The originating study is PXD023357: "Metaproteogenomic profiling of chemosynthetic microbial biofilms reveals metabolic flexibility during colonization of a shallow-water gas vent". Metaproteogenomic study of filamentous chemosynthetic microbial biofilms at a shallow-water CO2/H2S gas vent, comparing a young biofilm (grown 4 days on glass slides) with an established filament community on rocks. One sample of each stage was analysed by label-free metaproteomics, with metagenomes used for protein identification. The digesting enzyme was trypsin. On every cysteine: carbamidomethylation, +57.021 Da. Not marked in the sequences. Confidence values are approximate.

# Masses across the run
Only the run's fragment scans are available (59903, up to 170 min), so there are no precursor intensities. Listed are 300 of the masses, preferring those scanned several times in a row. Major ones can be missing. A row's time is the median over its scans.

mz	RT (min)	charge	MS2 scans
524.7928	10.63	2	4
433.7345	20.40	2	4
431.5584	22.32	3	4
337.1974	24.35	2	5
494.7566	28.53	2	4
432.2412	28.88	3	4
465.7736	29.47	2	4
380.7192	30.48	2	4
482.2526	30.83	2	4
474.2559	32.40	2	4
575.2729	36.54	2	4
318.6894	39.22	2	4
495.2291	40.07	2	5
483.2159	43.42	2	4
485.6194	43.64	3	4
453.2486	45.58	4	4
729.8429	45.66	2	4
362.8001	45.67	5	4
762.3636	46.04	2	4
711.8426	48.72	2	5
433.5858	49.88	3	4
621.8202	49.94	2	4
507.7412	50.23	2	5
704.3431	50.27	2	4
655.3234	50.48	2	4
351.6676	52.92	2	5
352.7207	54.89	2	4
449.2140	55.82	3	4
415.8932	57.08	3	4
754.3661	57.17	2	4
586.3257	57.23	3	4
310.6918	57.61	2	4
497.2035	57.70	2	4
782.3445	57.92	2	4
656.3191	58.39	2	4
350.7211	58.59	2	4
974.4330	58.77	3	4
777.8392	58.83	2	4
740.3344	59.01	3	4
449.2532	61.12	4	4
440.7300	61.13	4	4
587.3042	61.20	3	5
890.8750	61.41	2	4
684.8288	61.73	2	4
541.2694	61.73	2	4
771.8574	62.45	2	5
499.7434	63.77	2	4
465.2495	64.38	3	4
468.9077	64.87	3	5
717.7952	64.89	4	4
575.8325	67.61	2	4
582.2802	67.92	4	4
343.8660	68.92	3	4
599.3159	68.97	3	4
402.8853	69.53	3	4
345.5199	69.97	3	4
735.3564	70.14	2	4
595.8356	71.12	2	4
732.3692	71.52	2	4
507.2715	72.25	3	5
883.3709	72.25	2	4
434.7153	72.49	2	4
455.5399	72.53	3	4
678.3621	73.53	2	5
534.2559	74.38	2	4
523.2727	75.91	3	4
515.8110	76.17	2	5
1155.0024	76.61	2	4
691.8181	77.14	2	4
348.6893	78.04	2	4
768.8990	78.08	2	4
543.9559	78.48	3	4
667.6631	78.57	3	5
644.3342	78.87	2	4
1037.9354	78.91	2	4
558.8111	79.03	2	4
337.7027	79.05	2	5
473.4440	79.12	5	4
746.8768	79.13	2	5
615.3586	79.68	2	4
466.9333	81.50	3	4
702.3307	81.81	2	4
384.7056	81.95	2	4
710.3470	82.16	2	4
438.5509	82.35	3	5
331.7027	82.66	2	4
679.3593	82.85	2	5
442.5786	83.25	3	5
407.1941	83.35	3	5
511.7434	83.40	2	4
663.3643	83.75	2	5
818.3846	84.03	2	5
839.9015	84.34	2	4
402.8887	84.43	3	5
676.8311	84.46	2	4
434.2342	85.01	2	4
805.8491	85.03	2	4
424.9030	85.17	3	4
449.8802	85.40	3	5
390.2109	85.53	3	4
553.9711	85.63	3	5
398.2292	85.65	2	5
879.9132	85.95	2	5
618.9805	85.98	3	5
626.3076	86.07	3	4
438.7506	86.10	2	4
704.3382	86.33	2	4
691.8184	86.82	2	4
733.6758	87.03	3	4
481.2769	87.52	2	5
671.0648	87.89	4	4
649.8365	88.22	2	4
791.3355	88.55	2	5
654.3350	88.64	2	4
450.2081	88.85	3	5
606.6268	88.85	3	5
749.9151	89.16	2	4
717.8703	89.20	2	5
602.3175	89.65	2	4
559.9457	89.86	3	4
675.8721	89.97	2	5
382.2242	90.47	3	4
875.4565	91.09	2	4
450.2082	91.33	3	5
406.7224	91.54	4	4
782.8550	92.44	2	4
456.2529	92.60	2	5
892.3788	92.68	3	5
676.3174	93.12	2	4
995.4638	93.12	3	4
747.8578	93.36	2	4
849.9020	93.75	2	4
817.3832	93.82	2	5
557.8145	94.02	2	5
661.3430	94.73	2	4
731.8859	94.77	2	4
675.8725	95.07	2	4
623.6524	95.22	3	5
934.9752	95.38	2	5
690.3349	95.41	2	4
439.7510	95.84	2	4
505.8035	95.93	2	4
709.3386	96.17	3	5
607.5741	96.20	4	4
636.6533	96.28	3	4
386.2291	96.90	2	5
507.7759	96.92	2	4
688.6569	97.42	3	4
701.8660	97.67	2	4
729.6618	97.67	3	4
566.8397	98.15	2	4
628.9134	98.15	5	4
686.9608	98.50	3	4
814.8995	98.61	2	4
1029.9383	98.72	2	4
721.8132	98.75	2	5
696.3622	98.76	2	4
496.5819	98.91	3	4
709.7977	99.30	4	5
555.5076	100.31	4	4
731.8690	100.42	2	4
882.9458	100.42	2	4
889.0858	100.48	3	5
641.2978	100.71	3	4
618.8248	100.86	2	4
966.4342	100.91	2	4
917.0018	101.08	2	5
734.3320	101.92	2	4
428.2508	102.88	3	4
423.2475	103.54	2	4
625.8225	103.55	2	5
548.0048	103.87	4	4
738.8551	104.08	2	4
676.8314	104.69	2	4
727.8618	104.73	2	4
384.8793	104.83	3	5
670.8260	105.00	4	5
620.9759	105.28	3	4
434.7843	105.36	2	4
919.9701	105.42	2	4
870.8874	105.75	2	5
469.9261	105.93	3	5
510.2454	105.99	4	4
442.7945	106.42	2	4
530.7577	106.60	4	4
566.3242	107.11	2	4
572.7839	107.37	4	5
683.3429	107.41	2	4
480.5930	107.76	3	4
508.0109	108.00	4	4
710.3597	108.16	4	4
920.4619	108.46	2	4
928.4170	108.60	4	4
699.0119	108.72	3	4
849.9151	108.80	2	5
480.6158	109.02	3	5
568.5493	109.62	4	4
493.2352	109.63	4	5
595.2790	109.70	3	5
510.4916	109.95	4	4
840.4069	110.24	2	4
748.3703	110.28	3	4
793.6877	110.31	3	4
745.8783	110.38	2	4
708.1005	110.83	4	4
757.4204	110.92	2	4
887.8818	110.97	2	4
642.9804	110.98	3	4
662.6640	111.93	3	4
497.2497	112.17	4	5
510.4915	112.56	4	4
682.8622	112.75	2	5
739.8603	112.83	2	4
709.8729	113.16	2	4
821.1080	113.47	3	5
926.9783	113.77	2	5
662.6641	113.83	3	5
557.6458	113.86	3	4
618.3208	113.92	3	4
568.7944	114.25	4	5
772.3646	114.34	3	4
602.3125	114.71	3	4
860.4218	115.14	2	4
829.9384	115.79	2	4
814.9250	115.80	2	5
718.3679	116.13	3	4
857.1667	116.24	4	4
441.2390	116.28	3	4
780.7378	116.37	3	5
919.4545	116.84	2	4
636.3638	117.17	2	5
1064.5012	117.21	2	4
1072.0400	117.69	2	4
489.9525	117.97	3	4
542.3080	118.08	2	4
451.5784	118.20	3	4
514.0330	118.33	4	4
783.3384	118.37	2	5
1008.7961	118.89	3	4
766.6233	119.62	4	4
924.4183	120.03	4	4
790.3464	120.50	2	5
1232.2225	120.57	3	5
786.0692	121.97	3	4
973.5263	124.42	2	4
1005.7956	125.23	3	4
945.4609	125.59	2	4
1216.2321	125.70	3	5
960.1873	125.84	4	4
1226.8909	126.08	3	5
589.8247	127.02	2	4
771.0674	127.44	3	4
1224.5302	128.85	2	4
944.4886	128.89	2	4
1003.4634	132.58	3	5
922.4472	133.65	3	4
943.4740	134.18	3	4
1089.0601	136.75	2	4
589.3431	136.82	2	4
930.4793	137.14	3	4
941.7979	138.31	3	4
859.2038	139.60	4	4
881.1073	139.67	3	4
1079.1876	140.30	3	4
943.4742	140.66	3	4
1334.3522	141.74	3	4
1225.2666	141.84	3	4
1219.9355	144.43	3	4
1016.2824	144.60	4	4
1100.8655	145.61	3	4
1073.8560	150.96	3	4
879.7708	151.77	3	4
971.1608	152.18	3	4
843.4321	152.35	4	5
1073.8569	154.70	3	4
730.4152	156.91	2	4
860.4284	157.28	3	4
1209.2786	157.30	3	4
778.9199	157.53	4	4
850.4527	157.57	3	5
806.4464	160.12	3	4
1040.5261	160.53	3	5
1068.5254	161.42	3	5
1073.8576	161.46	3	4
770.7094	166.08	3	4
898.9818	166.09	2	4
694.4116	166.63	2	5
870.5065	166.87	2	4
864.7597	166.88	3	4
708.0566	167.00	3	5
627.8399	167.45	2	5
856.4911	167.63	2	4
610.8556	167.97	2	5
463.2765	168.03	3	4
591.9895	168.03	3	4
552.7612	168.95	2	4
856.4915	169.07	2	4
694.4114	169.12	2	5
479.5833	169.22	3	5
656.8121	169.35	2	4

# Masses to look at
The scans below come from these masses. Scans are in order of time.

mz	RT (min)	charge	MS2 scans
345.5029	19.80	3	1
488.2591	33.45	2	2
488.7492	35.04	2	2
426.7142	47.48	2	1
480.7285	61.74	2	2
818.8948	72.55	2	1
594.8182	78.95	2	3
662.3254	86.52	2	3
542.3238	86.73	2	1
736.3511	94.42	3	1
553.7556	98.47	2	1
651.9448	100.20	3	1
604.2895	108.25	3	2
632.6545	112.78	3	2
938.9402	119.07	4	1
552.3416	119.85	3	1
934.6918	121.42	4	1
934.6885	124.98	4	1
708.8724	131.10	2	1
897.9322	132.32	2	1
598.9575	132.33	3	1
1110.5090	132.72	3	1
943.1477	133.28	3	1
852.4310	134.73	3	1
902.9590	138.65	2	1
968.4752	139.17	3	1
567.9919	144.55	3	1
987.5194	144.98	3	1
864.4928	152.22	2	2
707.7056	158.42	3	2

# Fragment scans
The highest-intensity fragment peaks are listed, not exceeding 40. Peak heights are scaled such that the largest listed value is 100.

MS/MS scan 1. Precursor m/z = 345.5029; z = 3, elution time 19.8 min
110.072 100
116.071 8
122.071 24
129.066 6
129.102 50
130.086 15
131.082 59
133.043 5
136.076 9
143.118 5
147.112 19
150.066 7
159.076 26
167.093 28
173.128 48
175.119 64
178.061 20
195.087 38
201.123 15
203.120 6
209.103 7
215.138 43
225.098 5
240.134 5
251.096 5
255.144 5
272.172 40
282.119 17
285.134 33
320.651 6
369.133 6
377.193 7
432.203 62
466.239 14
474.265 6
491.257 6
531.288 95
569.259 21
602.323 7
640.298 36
Annotation: y1+ +R at 175.119, y2+ +P at 272.172, y3+ +C at 432.203, y4+ +H at 569.259, y4++ at 285.134, y5+ +A at 640.298, y5++ at 320.651, y6++ +I at 377.193, b2+ +GH at 195.087, b3+ +S at 282.119, b5+ +IA at 466.239, y2-NH3+ at 255.144, a2+ at 167.093, int SI-CO at 173.128, int SI at 201.123, int AH at 209.103, int HS at 225.098, int AHC at 369.133, imm. H at 110.072, imm. C(cam) at 133.043
Proposed peptide: GHSIAHCPR, probability 99%

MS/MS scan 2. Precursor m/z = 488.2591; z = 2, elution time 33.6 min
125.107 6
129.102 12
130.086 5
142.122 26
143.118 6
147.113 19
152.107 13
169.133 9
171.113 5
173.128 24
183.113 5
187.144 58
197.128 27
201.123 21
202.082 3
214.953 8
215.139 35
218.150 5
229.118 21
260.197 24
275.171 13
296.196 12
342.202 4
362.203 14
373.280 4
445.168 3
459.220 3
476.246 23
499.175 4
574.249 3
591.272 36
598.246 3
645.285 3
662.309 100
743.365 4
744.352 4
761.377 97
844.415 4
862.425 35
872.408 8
Annotation: y1+ +K at 147.113, y2+ +A at 218.150, y3+ +G at 275.171, y4+ +S at 362.203, y5+ +N at 476.246, y6+ +D at 591.272, y7+ +A at 662.309, y8+ +V at 761.377, y9+ +T at 862.425, b2+ +LT at 215.139, y1-H2O+ at 129.102, y1-NH3+ at 130.086, y2-NH3+ at 201.123, y5-NH3+ at 459.220, y6-NH3+ at 574.249, y7-NH3+ at 645.285, y8-H2O+ at 743.365, y8-NH3+ at 744.352, y9-H2O+ at 844.415, b2-H2O+ at 197.128, b3-H2O+ at 296.196, a2+ at 187.144, int VA-CO at 143.118, int VA at 171.113, int NS at 202.082
Proposed peptide: LTVADNSGAK, probability 99%

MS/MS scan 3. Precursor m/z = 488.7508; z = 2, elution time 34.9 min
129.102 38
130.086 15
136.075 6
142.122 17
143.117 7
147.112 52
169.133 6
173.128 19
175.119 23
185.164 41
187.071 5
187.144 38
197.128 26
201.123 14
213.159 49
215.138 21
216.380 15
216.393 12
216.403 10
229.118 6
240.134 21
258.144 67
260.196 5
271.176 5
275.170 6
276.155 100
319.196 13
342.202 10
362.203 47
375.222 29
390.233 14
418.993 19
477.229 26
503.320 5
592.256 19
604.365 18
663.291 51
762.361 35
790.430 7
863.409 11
Against scan 2, the neutral mass is about 0.98 Da heavier. The peaks in common include that scan's b2+, y1+, y3+ and y4+. Moved by the same mass: that scan's y5+ to 477.229, y6+ to 592.256, y7+ to 663.291, y8+ to 762.361, y9+ to 863.409.
Annotation: y1+ +K at 147.112, y3+ +GA at 275.170, y4+ +S at 362.203, y5+ +N(deam) at 477.229, y6+ +D at 592.256, y7+ +A at 663.291, y8+ +V at 762.361, y9+ +T at 863.409, b2+ +LT at 215.138, y1-H2O+ at 129.102, y1-NH3+ at 130.086, y2-NH3+ at 201.123, y3-NH3+ at 258.144, b2-H2O+ at 197.128, a2+ at 187.144, int AD at 187.071
Proposed peptide: LTVADN(deam)SGAK, probability 99%

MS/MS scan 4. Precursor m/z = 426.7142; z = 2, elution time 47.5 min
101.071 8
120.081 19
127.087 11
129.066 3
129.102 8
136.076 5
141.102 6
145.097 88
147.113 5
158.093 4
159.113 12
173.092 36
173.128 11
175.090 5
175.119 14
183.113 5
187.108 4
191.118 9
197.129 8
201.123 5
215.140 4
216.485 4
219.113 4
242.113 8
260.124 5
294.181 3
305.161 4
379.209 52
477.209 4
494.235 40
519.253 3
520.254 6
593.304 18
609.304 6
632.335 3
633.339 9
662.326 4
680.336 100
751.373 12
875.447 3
Annotation: y1+ +R at 175.119, y3+ +GF at 379.209, y4+ +D at 494.235, y5+ +V at 593.304, y6+ +S at 680.336, y7+ +A at 751.373, b2+ +TA at 173.092, b3+ +S at 260.124, y1-NH3+ at 158.093, y2-NH3+ at 305.161, y4-NH3+ at 477.209, y6-H2O+ at 662.326, b3-H2O+ at 242.113, a2+ at 145.097, int SV-CO at 159.113, int SV at 187.108, imm. F at 120.081
Proposed peptide: TASVDGFR, probability 95%

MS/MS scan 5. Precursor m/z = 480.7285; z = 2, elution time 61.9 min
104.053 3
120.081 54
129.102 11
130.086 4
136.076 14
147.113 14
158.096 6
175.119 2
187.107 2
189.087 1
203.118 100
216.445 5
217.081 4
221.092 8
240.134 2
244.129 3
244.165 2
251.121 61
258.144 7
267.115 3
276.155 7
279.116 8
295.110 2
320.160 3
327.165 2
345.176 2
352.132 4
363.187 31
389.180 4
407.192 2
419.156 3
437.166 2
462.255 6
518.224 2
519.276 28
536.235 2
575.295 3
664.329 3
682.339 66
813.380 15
Annotation: y1+ +K at 147.113, y2+ +E at 276.155, y3+ +S at 363.187, y4+ +V at 462.255, y5+ +G at 519.276, y6+ +Y at 682.339, y7+ +M at 813.380, y7++ at 407.192, b2+ +FM at 279.116, y1-H2O+ at 129.102, y1-NH3+ at 130.086, y2-H2O+ at 258.144, y3-H2O+ at 345.176, y6-H2O+ at 664.329, a2+ at 251.121, int VS at 187.107, int SE-CO at 189.087, int SE at 217.081, int YG at 221.092, int GVS at 244.129, int MY-CO at 267.115, int MY at 295.110, int YGV at 320.160, int MYG at 352.132, imm. M at 104.053, imm. F at 120.081, imm. Y at 136.076
Proposed peptide: FMYGVSEK, probability 99%

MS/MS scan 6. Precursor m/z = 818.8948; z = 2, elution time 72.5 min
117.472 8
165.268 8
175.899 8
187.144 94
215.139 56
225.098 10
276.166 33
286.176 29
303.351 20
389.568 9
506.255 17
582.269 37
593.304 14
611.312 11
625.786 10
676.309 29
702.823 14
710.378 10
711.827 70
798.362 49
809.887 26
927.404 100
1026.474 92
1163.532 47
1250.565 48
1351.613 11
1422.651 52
Annotation: y2+ +TR at 276.166, y4+ +TE at 506.255, y6+ +YE at 798.362, y7+ +E at 927.404, y8+ +V at 1026.474, y9+ +H at 1163.532, y9++ at 582.269, y10+ +S at 1250.565, y10++ at 625.786, y11+ +T at 1351.613, y11++ at 676.309, y12+ +A at 1422.651, y12++ at 711.827, b2+ +TI at 215.139, b3+ +A at 286.176, b6+ +TSH at 611.312, b7+ +V at 710.378, y12-H2O++ at 702.823, b6-H2O+ at 593.304, a2+ at 187.144, precursor-H2O++ at 809.887, int SH at 225.098
Proposed peptide: TIATSHVEYETETR, probability 99%

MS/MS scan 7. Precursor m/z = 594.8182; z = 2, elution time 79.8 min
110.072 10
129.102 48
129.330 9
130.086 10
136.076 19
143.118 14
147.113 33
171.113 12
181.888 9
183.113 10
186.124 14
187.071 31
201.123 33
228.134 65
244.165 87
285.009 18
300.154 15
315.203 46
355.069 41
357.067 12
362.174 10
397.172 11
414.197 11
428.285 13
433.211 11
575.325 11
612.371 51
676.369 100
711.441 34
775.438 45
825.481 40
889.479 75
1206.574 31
Annotation: y1+ +K at 147.113, y2+ +P at 244.165, y3+ +A at 315.203, y4+ +I at 428.285, y5+ +M(ox) at 575.325, y6+ +T at 676.369, y7+ +V at 775.438, y8+ +N at 889.479, b2+ +AD at 187.071, b3+ +I at 300.154, b4+ +N at 414.197, y1-H2O+ at 129.102, y1-NH3+ at 130.086, y6-CH4SO+ at 612.371, y7-CH4SO+ at 711.441, y8-CH4SO+ at 825.481, b4-NH3+ at 397.172, int VT-H2O at 183.113, int VT at 201.123, int IN at 228.134, int TM(ox)I at 362.174, int TM(ox)IA at 433.211
Proposed peptide: ADINVTM(ox)IAPK, probability 99%

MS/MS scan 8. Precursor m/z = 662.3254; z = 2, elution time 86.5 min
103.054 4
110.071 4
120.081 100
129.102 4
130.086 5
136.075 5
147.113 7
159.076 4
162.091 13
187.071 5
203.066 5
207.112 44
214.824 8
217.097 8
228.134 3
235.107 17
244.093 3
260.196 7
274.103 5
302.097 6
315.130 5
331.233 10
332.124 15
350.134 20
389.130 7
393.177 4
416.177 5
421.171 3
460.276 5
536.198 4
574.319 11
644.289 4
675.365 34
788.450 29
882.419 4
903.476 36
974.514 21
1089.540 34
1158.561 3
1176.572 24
Annotation: y1+ +K at 147.113, y2+ +L at 260.196, y3+ +A at 331.233, y4+ +E at 460.276, y8+ at 903.476, y9+ +A at 974.514, y10+ +D at 1089.540, y11+ +S at 1176.572, b2+ +FS at 235.107, b3+ +D at 350.134, b4+ +A at 421.171, y1-H2O+ at 129.102, y1-NH3+ at 130.086, y11-H2O+ at 1158.561, b2-H2O+ at 217.097, b3-H2O+ at 332.124, a2+ at 207.112, a4+ at 393.177, int DA-CO at 159.076, int DA at 187.071, int SD at 203.066, int LN at 228.134, int SDA at 274.103, imm. F at 120.081
Proposed peptide: FSDATLNS(fo)EALK, probability 45%; alternatively FSDAT(fo)LNSEALK, probability 40%

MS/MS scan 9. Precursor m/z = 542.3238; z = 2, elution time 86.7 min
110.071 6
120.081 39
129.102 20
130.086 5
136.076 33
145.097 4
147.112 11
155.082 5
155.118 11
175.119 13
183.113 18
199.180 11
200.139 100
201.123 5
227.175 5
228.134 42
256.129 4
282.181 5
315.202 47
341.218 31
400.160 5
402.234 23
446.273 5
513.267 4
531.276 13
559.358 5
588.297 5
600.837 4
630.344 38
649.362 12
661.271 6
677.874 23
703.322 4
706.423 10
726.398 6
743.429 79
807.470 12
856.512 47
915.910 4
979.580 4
Annotation: y1+ +K at 147.112, y3+ +PA at 315.202, y4+ +S at 402.234, y5+ +E at 531.276, y6+ +V at 630.344, y7+ +I at 743.429, y8+ +I at 856.512, b2+ +NL at 228.134, b3+ +I at 341.218, y1-H2O+ at 129.102, y1-NH3+ at 130.086, y2-NH3+ at 201.123, y5-H2O+ at 513.267, y7-NH3+ at 726.398, a2+ at 200.139, int LI-CO at 199.180, int LI at 227.175, int SPA at 256.129
Proposed peptide: NLIIVESPAK, probability 99%

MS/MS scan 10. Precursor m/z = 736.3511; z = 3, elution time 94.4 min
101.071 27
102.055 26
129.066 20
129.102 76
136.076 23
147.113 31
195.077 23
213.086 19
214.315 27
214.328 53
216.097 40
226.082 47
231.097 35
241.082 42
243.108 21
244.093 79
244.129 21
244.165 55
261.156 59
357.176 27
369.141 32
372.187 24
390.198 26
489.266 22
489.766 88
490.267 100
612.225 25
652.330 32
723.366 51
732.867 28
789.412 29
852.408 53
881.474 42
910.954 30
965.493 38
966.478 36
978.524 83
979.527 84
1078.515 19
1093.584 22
Annotation: y1+ +K at 147.113, y2+ +N at 261.156, y3+ +E at 390.198, y4+ +V at 489.266, y5+ +Y at 652.330, y6+ +A at 723.366, y7+ +E at 852.408, y8+ +I at 965.493, y9+ +K at 1093.584, y12++ +NQE at 732.867, y13++ +L at 789.412, y15++ +NE at 910.954, y1-H2O+ at 129.102, y2-NH3+ at 244.129, y3-H2O+ at 372.187, y16-NH3++ at 966.478, b2-H2O+ at 241.082, b3-H2O+ at 369.141, b5-H2O+ at 612.225, a1+ at 102.055, a2+ at 231.097, int NE-CO at 216.097, int NE-H2O at 226.082, int QN at 243.108, int NE at 244.093, int NEL at 357.176, imm. Q at 101.071, imm. Y at 136.076
Proposed peptide: EEQNELNQEKIEAYVENK, probability 99%

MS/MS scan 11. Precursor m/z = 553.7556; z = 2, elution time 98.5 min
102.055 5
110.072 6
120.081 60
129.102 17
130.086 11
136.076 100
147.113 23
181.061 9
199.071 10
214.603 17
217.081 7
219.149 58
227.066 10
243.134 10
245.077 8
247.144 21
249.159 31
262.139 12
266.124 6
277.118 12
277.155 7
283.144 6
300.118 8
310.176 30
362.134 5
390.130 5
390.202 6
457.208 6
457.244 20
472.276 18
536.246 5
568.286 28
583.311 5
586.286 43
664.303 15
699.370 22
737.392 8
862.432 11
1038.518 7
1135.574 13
Annotation: y1+ +K at 147.113, y2+ +Y at 310.176, y3+ +F at 457.244, y4+ +E at 586.286, y5+ +L at 699.370, y6+ +Y at 862.432, b2+ +ED at 245.077, y1-H2O+ at 129.102, y1-NH3+ at 130.086, b2-H2O+ at 227.066, b3-H2O+ at 390.130, a1+ at 102.055, a2+ at 217.081, int LE at 243.134, int YL-CO at 249.159, int EF at 277.118, int YL at 277.155, int LEF at 390.202, imm. F at 120.081, imm. Y at 136.076
Proposed peptide: EDYLEFYK, probability 50%; alternatively EDYIEFYK, probability 50%

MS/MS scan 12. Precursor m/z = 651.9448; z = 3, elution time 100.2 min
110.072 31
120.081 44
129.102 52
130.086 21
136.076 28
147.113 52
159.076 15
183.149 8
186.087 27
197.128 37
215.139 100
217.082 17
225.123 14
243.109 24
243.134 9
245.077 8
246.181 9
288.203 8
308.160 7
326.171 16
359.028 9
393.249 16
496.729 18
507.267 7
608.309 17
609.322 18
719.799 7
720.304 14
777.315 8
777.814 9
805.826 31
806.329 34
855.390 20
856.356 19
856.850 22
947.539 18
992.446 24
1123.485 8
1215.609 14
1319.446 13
Annotation: y1+ +K at 147.113, y2+ +V at 246.181, y3+ +F at 393.249, y3++ at 197.128, y5+ +TD at 609.322, y7+ +MD at 855.390, y8+ +H at 992.446, y8++ at 496.729, y9+ +M at 1123.485, y12++ +DEA at 719.799, y13++ +D at 777.315, y14++ +G at 805.826, y15++ +T at 856.356, b2+ +EL at 243.134, y1-H2O+ at 129.102, y1-NH3+ at 130.086, b2-H2O+ at 225.123, b3-H2O+ at 326.171, a2+ at 215.139, int TG at 159.076, int DT at 217.082, int DE at 245.077, imm. H at 110.072, imm. F at 120.081, y13++ iso1 at 777.814, y14++ iso1 at 806.329
Proposed peptide: ELTGDDEAMHMDTDFVK, probability 99%

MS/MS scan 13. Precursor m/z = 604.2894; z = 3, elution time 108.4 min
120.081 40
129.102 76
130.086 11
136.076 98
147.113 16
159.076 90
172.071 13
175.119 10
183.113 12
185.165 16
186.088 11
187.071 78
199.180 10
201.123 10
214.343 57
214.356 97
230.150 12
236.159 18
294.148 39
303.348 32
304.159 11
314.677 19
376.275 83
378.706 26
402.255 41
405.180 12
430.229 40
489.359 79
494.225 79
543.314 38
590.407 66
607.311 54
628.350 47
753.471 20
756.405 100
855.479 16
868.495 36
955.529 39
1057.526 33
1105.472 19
Annotation: y1+ +K at 147.113, y2+ +M(ox) at 294.148, y4+ +AE at 494.225, y5+ +I at 607.311, y5++ at 304.159, b2+ +DA at 187.071, b10+ at 1105.472, y1-H2O+ at 129.102, y1-NH3+ at 130.086, y2-CH4SO+ at 230.150, y3-H2O+ at 405.180, y4-CH4SO+ at 430.229, y5-CH4SO+ at 543.314, a2+ at 159.076, imm. F at 120.081
Proposed peptide: DAGNLDKFDEVIAEM(ox)K, probability 90%

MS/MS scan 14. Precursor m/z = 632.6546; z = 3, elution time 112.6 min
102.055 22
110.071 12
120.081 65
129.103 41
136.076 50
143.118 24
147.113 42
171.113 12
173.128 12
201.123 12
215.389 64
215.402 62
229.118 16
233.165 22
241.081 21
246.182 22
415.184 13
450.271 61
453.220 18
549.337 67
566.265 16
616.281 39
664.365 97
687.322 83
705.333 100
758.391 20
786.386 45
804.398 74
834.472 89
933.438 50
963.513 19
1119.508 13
Annotation: no assignments
Proposed peptide: no confident match

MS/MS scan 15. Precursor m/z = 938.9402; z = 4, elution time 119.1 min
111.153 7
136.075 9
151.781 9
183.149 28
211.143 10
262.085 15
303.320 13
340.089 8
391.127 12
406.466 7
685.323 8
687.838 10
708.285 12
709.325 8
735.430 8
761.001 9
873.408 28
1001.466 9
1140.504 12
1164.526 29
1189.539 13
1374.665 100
Annotation: y5+ at 685.323, y7+ +ST at 873.408, y8+ +Q at 1001.466, y9+ +Y at 1164.526, y11+ +PI at 1374.665, y11++ at 687.838, b2+ +M(ox)N at 262.085, b3+ +E at 391.127, int PI-CO at 183.149, int PI at 211.143, imm. Y at 136.075
Proposed peptide: M(ox)NEQTLAIHAGYEKDAQ(deam)GTMAVPIYQSTAYEFR via the M+2 peak, probability 30%; alternatively M(ox)NEQ(deam)TLAIHAGYEKDAQGTMAVPIYQSTAYEFR via the M+2 peak, probability 25%; alternatively M(ox)NEQTLAIHAGYEKDAQGTMAVPIYQSTAYEFR via the M+3 peak, probability 5%

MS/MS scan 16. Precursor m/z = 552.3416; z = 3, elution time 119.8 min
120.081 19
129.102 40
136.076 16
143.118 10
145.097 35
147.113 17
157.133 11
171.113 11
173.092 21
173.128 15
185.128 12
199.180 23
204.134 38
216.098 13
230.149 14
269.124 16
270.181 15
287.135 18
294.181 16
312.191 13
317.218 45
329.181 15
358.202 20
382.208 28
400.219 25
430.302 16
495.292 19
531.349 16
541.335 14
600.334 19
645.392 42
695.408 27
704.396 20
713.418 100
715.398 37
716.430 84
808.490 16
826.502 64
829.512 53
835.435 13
Annotation: y1+ +K at 147.113, y2+ +G at 204.134, y3+ +I at 317.218, y4+ +I at 430.302, y5+ +T at 531.349, y6+ +N at 645.392, y7+ +A at 716.430, y8+ +I at 829.512, b2+ +TA at 173.092, b6+ at 600.334, b7+ +I at 713.418, b8+ +I at 826.502, y1-H2O+ at 129.102, b7-H2O+ at 695.408, b8-H2O+ at 808.490, a2+ at 145.097, int IG-CO at 143.118, int IA-CO at 157.133, int IG at 171.113, int IA at 185.128, int NT at 216.098, int TK at 230.149, int ANT-H2O at 269.124, int ANT at 287.135, int PTI-H2O at 294.181, int PTI at 312.191, int NTI at 329.181, int IANT at 400.219
Proposed peptide: TATKPTIIIANTIIGK, probability 99%

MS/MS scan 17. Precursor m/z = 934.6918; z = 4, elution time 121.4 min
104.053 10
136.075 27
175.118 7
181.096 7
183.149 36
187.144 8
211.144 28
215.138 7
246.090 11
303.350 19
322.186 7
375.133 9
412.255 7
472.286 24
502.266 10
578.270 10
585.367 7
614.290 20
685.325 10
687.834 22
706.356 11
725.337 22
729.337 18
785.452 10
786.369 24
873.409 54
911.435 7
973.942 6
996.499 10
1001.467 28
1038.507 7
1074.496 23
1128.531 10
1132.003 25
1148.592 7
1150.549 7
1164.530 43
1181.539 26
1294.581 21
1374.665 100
Annotation: y1+ +R at 175.118, y2+ +F at 322.186, y4+ +YE at 614.290, y5+ +A at 685.325, y6+ +T at 786.369, y7+ +S at 873.409, y8+ +Q at 1001.467, y9+ +Y at 1164.530, y11+ +PI at 1374.665, y11++ at 687.834, b2+ +MN at 246.090, b3+ +E at 375.133, b9+ at 1038.507, int PI-CO at 183.149, int TL-CO at 187.144, int PI at 211.144, int TL at 215.138, int PIYQ at 502.266, imm. M at 104.053, imm. Y at 136.075
Proposed peptide: MNEQTLAIHAGYEKDAQ(deam)GTMAVPIYQSTAYEFR via the M+1 peak, probability 60%; alternatively MNEQ(deam)TLAIHAGYEKDAQGTMAVPIYQSTAYEFR via the M+1 peak, probability 20%; alternatively MNEQTLAIHAGYEKDAQGTMAVPIYQSTAYEFR via the M+2 peak, probability 5%

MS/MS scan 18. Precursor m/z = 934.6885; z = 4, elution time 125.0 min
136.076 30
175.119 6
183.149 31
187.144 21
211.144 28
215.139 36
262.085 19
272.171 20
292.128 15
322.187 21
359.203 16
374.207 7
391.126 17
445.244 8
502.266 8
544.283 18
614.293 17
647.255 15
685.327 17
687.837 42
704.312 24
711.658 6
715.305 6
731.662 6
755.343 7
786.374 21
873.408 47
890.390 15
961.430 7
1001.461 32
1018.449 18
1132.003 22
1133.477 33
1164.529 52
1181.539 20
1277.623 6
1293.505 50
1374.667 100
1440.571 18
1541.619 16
Annotation: y1+ +R at 175.119, y2+ +F at 322.187, y4+ +YE at 614.293, y5+ +A at 685.327, y6+ +T at 786.374, y7+ +S at 873.408, y8+ +Q at 1001.461, y9+ +Y at 1164.529, y10+ +I at 1277.623, y11+ +P at 1374.667, y11++ at 687.837, int PI-CO at 183.149, int TL-CO at 187.144, int PI at 211.144, int TL at 215.139, int YQ at 292.128, int PIY at 374.207, int PIYQ at 502.266, imm. Y at 136.076
Proposed peptide: MN(deam)EQTLAIHAGYEKDAQGTMAVPIYQSTAYEFR via the M+1 peak, probability 65%; alternatively MNEQTLAIHAGYEKDAQ(deam)GTMAVPIYQSTAYEFR via the M+1 peak, probability 10%; alternatively MNEQ(deam)TLAIHAGYEKDAQGTMAVPIYQSTAYEFR via the M+1 peak, probability 10%; alternatively MNEQTLAIHAGYEKDAQGTMAVPIYQSTAYEFR via the M+2 peak, probability 5%

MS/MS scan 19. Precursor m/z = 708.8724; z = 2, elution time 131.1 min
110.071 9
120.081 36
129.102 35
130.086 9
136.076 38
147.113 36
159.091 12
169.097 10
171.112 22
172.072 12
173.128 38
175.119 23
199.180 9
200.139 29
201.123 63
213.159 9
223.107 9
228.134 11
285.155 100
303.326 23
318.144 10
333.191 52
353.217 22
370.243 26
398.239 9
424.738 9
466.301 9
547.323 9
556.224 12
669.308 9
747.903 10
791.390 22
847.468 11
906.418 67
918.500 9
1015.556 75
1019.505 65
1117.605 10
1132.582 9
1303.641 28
Annotation: y1+ +K at 147.113, y2+ +W at 333.191, y6+ at 791.390, y7+ +D at 906.418, y8+ +L at 1019.505, y9+ +I at 1132.582, y11+ +GN at 1303.641, b2+ +IG at 171.112, b3+ +N at 285.155, b4+ +I at 398.239, y1-H2O+ at 129.102, y1-NH3+ at 130.086, a4+ at 370.243, int GN at 172.072, int TV-CO at 173.128, int NI-CO at 200.139, int TV at 201.123, int NI at 228.134, imm. W at 159.091
Proposed peptide: IGNILDEETVWK, probability 99%

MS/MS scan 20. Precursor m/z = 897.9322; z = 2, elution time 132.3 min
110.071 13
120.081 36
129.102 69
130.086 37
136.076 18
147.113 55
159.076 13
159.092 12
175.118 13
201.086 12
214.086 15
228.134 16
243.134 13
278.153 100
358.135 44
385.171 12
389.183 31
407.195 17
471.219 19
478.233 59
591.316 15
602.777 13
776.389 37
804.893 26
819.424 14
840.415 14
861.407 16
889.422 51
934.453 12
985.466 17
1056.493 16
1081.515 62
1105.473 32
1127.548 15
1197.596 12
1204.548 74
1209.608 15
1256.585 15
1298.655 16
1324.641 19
Relative to scan 13, the neutral mass is about 16.00 Da lighter. The peaks in common include scan 13's b10+ and y1+. Moved by the same mass: scan 13's y2+ to 278.153, y4+ to 478.233, y5+ to 591.316.
Annotation: y1+ +K at 147.113, y2+ +M at 278.153, y3+ +E at 407.195, y4+ +A at 478.233, y5+ +I at 591.316, y7+ +EV at 819.424, y8+ +D at 934.453, y9+ +F at 1081.515, y10+ +K at 1209.608, y11+ +D at 1324.641, y13++ +NL at 776.389, y14++ +G at 804.893, y15++ +A at 840.415, b4+ at 358.135, b5+ +L at 471.219, b8+ +DKF at 861.407, b10+ +DE at 1105.473, b11+ +V at 1204.548, b11++ at 602.777, y1-H2O+ at 129.102, y1-NH3+ at 130.086, y3-H2O+ at 389.183, a2+ at 159.076, precursor-NH3++ at 889.422, int AE at 201.086, int NL at 228.134, imm. F at 120.081
Proposed peptide: DAGNLDKFDEVIAEMK, probability 99%

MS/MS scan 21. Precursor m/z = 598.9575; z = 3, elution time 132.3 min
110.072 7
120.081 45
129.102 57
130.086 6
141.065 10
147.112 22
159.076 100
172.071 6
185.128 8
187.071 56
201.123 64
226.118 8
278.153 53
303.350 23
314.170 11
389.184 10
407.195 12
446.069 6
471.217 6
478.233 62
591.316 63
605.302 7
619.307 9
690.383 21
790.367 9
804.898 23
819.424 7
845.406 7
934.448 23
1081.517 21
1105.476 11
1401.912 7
The same neutral mass as scan 20, at another charge and at about the same time. Shared peaks include scan 20's y2+, y3+, y4+, y5+, y7+, y8+, y9+ and y14++.
Annotation: y1+ +K at 147.112, y2+ +M at 278.153, y3+ +E at 407.195, y4+ +A at 478.233, y5+ +I at 591.316, y6+ +V at 690.383, y7+ +E at 819.424, y8+ +D at 934.448, y9+ +F at 1081.517, y14++ at 804.898, b2+ +DA at 187.071, b5+ +GNL at 471.217, b10+ at 1105.476, y1-H2O+ at 129.102, y1-NH3+ at 130.086, y3-H2O+ at 389.184, a2+ at 159.076, int GN at 172.071, int IA at 185.128, int IAE at 314.170, imm. F at 120.081
Proposed peptide: DAGNLDKFDEVIAEMK, probability 99%

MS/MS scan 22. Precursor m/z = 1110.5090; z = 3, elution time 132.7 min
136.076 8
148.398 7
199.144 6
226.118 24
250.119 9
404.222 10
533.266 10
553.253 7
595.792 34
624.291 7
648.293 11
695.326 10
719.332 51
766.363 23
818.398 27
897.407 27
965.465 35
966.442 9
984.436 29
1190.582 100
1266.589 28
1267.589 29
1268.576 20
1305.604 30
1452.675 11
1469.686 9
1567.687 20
Annotation: y4+ at 404.222, y5+ +E at 533.266, y6+ +D at 648.293, y7+ +A at 719.332, y8+ +V at 818.398, y9+ +F at 965.465, y11+ +PQ at 1190.582, y11++ at 595.792, y12+ +D at 1305.604, y13+ +F at 1452.675, y14+ +D at 1567.687, b5+ at 553.253, b6+ +A at 624.291, b7+ +A at 695.326, b8+ +A at 766.363, b9+ +M at 897.407, b10+ +S at 984.436, b15+ at 1469.686, int PQ at 226.118, imm. Y at 136.076
Proposed peptide: NVAMHAAAMSPSTLSYQDFDPQFVADETAGR via the M+2 peak, probability 90%

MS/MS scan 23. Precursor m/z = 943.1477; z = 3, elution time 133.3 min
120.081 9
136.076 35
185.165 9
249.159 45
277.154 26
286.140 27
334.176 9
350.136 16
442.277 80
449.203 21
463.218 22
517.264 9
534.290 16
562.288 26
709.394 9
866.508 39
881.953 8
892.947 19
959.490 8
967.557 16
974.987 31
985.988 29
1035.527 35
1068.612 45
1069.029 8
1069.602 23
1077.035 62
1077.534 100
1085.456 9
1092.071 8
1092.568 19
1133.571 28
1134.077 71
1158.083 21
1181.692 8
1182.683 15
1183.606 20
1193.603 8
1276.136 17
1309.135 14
Annotation: no assignments
Proposed peptide: no peptide assigned

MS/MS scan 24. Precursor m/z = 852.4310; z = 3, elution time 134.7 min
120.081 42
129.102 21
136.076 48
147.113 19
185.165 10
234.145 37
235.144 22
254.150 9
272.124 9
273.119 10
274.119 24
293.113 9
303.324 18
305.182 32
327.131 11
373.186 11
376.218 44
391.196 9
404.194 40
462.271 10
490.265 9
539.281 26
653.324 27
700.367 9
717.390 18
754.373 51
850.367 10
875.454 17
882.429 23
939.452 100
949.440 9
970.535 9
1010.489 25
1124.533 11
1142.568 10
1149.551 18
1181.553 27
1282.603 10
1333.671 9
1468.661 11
Annotation: y1+ +K at 147.113, y2+ +S at 234.145, y3+ +A at 305.182, y4+ +A at 376.218, y5+ +Y at 539.281, y6+ +N at 653.324, y7+ +T at 754.373, y8+ +Q at 882.429, y9+ +G at 939.452, y10+ +A at 1010.489, y11+ +N at 1124.533, y12+ +G at 1181.553, y13+ +T at 1282.603, y15+ +GE at 1468.661, b4+ at 391.196, b5+ +V at 490.265, b7+ +NI at 717.390, b9+ +AS at 875.454, y1-H2O+ at 129.102, b3-H2O+ at 274.119, b4-H2O+ at 373.186, b7-NH3+ at 700.367, b10-H2O+ at 970.535, a5+ at 462.271, int TGN at 273.119, imm. F at 120.081, imm. Y at 136.076
Proposed peptide: FGSVVNIASIVGETGNAGQTNYAASK, probability 99%

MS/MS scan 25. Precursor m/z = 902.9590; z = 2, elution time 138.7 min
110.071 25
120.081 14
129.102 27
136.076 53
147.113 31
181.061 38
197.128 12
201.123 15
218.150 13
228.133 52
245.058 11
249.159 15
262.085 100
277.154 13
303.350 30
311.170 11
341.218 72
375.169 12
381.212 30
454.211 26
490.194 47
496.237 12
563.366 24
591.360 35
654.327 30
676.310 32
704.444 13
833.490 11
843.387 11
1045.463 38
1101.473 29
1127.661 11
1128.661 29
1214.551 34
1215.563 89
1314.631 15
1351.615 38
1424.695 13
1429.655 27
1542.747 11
Annotation: y1+ +K at 147.113, y2+ +A at 218.150, y3+ +Y at 381.212, y4+ +D at 496.237, y7+ +FAE at 843.387, y9+ +EE at 1101.473, y10+ +L at 1214.551, y11+ +H at 1351.615, y11++ at 676.310, b2+ +LN at 228.133, b3+ +L at 341.218, b5+ +LH at 591.360, b6+ +L at 704.444, b7+ +E at 833.490, b12+ at 1424.695, y1-H2O+ at 129.102, y2-NH3+ at 201.123, a5+ at 563.366, imm. H at 110.071, imm. F at 120.081, imm. Y at 136.076
Proposed peptide: LNLLHLEEFAEDYAK, probability 99%

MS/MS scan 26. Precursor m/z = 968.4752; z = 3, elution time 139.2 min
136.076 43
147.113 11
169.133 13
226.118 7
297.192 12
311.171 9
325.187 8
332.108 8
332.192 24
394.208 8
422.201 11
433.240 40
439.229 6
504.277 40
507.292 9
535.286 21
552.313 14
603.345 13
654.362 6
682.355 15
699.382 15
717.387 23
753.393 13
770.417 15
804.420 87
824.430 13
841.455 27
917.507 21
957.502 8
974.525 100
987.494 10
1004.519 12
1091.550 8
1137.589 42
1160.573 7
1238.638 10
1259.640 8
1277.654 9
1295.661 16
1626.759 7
Annotation: no assignments
Proposed peptide: unknown

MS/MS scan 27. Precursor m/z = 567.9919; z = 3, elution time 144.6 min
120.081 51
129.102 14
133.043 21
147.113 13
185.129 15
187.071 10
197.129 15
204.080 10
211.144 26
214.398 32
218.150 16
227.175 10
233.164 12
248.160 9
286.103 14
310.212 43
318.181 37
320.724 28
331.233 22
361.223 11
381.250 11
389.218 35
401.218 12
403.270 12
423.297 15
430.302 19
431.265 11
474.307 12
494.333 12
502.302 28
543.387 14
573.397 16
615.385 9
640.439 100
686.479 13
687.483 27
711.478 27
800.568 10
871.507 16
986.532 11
Annotation: y1+ +K at 147.113, y2+ +A at 218.150, y3+ +I at 331.233, y4+ +V at 430.302, y5+ +L at 543.387, y6+ +P at 640.439, y6++ at 320.724, y7+ +A at 711.478, y8+ +C at 871.507, y9+ +D at 986.532, b3+ +IGF at 318.181, b4+ +I at 431.265, b5+ +A at 502.302, b6+ +L at 615.385, y1-H2O+ at 129.102, a4+ at 403.270, a5+ at 474.307, int IA at 185.129, int PL at 211.144, int PLV at 310.212, int APLV at 381.250, int GFIA at 389.218, int PLVI at 423.297, int PLVIA at 494.333, imm. F at 120.081, imm. C(cam) at 133.043
Proposed peptide: IGFIALTDCAPLVIAK, probability 99%

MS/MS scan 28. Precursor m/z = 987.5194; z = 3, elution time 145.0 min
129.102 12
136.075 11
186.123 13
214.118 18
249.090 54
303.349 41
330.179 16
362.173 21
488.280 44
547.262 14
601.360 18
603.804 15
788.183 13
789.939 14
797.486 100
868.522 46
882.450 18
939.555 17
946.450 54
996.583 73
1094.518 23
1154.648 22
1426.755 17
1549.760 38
Annotation: y5+ at 488.280, y6+ +I at 601.360, y8+ +PV at 797.486, y9+ +A at 868.522, y10+ +A at 939.555, y11+ +G at 996.583, y13+ +GT at 1154.648, y17+ at 1426.755, b2+ +TM(ox) at 249.090, b3+ +L at 362.173, b9+ at 946.450, y1-H2O+ at 129.102, y19-H2O++ at 789.939, b9-CH4SO+ at 882.450
Proposed peptide: TM(ox)LEGADLVFISAGLGGGTGTGAAPVIAQAAK, probability 90%

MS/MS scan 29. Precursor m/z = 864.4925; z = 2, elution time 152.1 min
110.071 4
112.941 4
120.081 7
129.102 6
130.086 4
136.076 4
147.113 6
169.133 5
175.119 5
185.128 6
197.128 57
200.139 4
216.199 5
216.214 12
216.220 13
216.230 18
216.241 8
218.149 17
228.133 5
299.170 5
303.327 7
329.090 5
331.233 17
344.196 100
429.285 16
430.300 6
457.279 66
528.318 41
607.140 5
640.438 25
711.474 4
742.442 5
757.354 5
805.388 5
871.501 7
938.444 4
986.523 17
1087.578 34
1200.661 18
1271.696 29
Relative to scan 27, the neutral mass is about 26.02 Da heavier. The peaks in common include that scan's y1+, y2+, y3+, y4+, y6+, y7+, y8+ and y9+. Moved by the same mass: scan 27's b3+ to 344.196, b4+ to 457.279, b5+ to 528.318.
Annotation: y1+ +K at 147.113, y2+ +A at 218.149, y3+ +I at 331.233, y4+ +V at 430.300, y6+ +PL at 640.438, y7+ +A at 711.474, y8+ +C at 871.501, y9+ +D at 986.523, y10+ +T at 1087.578, y11+ +L at 1200.661, y12+ +A at 1271.696, b2+ +(+26)-IG at 197.128, b3+ +F at 344.196, b4+ +I at 457.279, b5+ +A at 528.318, b7+ +LT at 742.442, y1-H2O+ at 129.102, y1-NH3+ at 130.086, y2-H2O+ at 200.139, a2+ at 169.133, a4+ at 429.285, int IA at 185.128, imm. F at 120.081
Proposed peptide: (+26)-IGFIALTDCAPLVIAK, probability 90%

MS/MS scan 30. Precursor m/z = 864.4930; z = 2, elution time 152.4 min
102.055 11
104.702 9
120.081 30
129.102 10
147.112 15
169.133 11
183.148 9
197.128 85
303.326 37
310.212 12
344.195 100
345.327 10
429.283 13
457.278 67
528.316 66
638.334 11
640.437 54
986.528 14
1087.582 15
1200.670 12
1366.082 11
The same precursor as scan 29 and at about the same time. The peaks in common include that scan's b3+, b4+, b5+, y1+, y6+, y9+, y10+ and y11+.
Annotation: y1+ +K at 147.112, y6+ at 640.437, y9+ +DCA at 986.528, y10+ +T at 1087.582, y11+ +L at 1200.670, b2+ +(+26)-IG at 197.128, b3+ +F at 344.195, b4+ +I at 457.278, b5+ +A at 528.316, y1-H2O+ at 129.102, a2+ at 169.133, a4+ at 429.283, int PLV at 310.212, imm. F at 120.081
Proposed peptide: (+26)-IGFIALTDCAPLVIAK, probability 90%

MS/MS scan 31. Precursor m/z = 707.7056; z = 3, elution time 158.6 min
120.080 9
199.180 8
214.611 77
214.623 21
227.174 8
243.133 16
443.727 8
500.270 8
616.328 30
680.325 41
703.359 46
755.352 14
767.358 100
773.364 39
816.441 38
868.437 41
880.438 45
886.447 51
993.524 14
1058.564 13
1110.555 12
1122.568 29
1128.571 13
Annotation: y6+ at 680.325, y7+ +S at 767.358, y8+ +I at 880.438, y9+ +I at 993.524, y10+ +E at 1122.568, b7+ at 773.364, b8+ +L at 886.447, b10+ +IE at 1128.571, y6-CH4SO+ at 616.328, y7-CH4SO+ at 703.359, y8-CH4SO+ at 816.441, y10-CH4SO+ at 1058.564, b7-H2O+ at 755.352, b8-H2O+ at 868.437, b10-H2O+ at 1110.555, int LI-CO at 199.180, int LI at 227.174, int EL at 243.133
Proposed peptide: QEAITTELIEIISGM(ox)ESLK, probability 90%

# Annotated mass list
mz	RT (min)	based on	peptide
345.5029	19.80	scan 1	GHSIAHCPR
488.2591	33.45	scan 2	LTVADNSGAK
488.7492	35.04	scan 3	LTVADN(deam)SGAK
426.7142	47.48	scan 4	TASVDGFR
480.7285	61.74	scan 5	FMYGVSEK
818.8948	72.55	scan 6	TIATSHVEYETETR
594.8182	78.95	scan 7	ADINVTM(ox)IAPK
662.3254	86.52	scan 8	FSDATLNS(fo)EALK (site uncertain)
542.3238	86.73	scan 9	NLIIVESPAK
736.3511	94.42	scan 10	EEQNELNQEKIEAYVENK
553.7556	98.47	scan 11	EDYLEFYK (I or L uncertain)
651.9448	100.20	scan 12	ELTGDDEAMHMDTDFVK
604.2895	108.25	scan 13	DAGNLDKFDEVIAEM(ox)K
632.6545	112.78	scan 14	unknown
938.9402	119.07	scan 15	M(ox)NEQTLAIHAGYEKDAQ(deam)GTMAVPIYQSTAYEFR via the M+2 peak (only a guess)
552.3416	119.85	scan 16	TATKPTIIIANTIIGK
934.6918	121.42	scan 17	MNEQTLAIHAGYEKDAQ(deam)GTMAVPIYQSTAYEFR via the M+1 peak (uncertain)
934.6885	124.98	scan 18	MN(deam)EQTLAIHAGYEKDAQGTMAVPIYQSTAYEFR via the M+1 peak (uncertain)
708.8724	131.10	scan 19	IGNILDEETVWK
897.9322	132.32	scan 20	DAGNLDKFDEVIAEMK
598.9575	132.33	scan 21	DAGNLDKFDEVIAEMK
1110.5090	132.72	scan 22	NVAMHAAAMSPSTLSYQDFDPQFVADETAGR via the M+2 peak
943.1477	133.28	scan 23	unknown
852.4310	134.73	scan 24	FGSVVNIASIVGETGNAGQTNYAASK
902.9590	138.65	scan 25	LNLLHLEEFAEDYAK
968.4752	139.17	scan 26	unknown
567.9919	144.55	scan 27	IGFIALTDCAPLVIAK
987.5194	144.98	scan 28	TM(ox)LEGADLVFISAGLGGGTGTGAAPVIAQAAK
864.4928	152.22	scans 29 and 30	(+26)-IGFIALTDCAPLVIAK
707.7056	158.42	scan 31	QEAITTELIEIISGM(ox)ESLK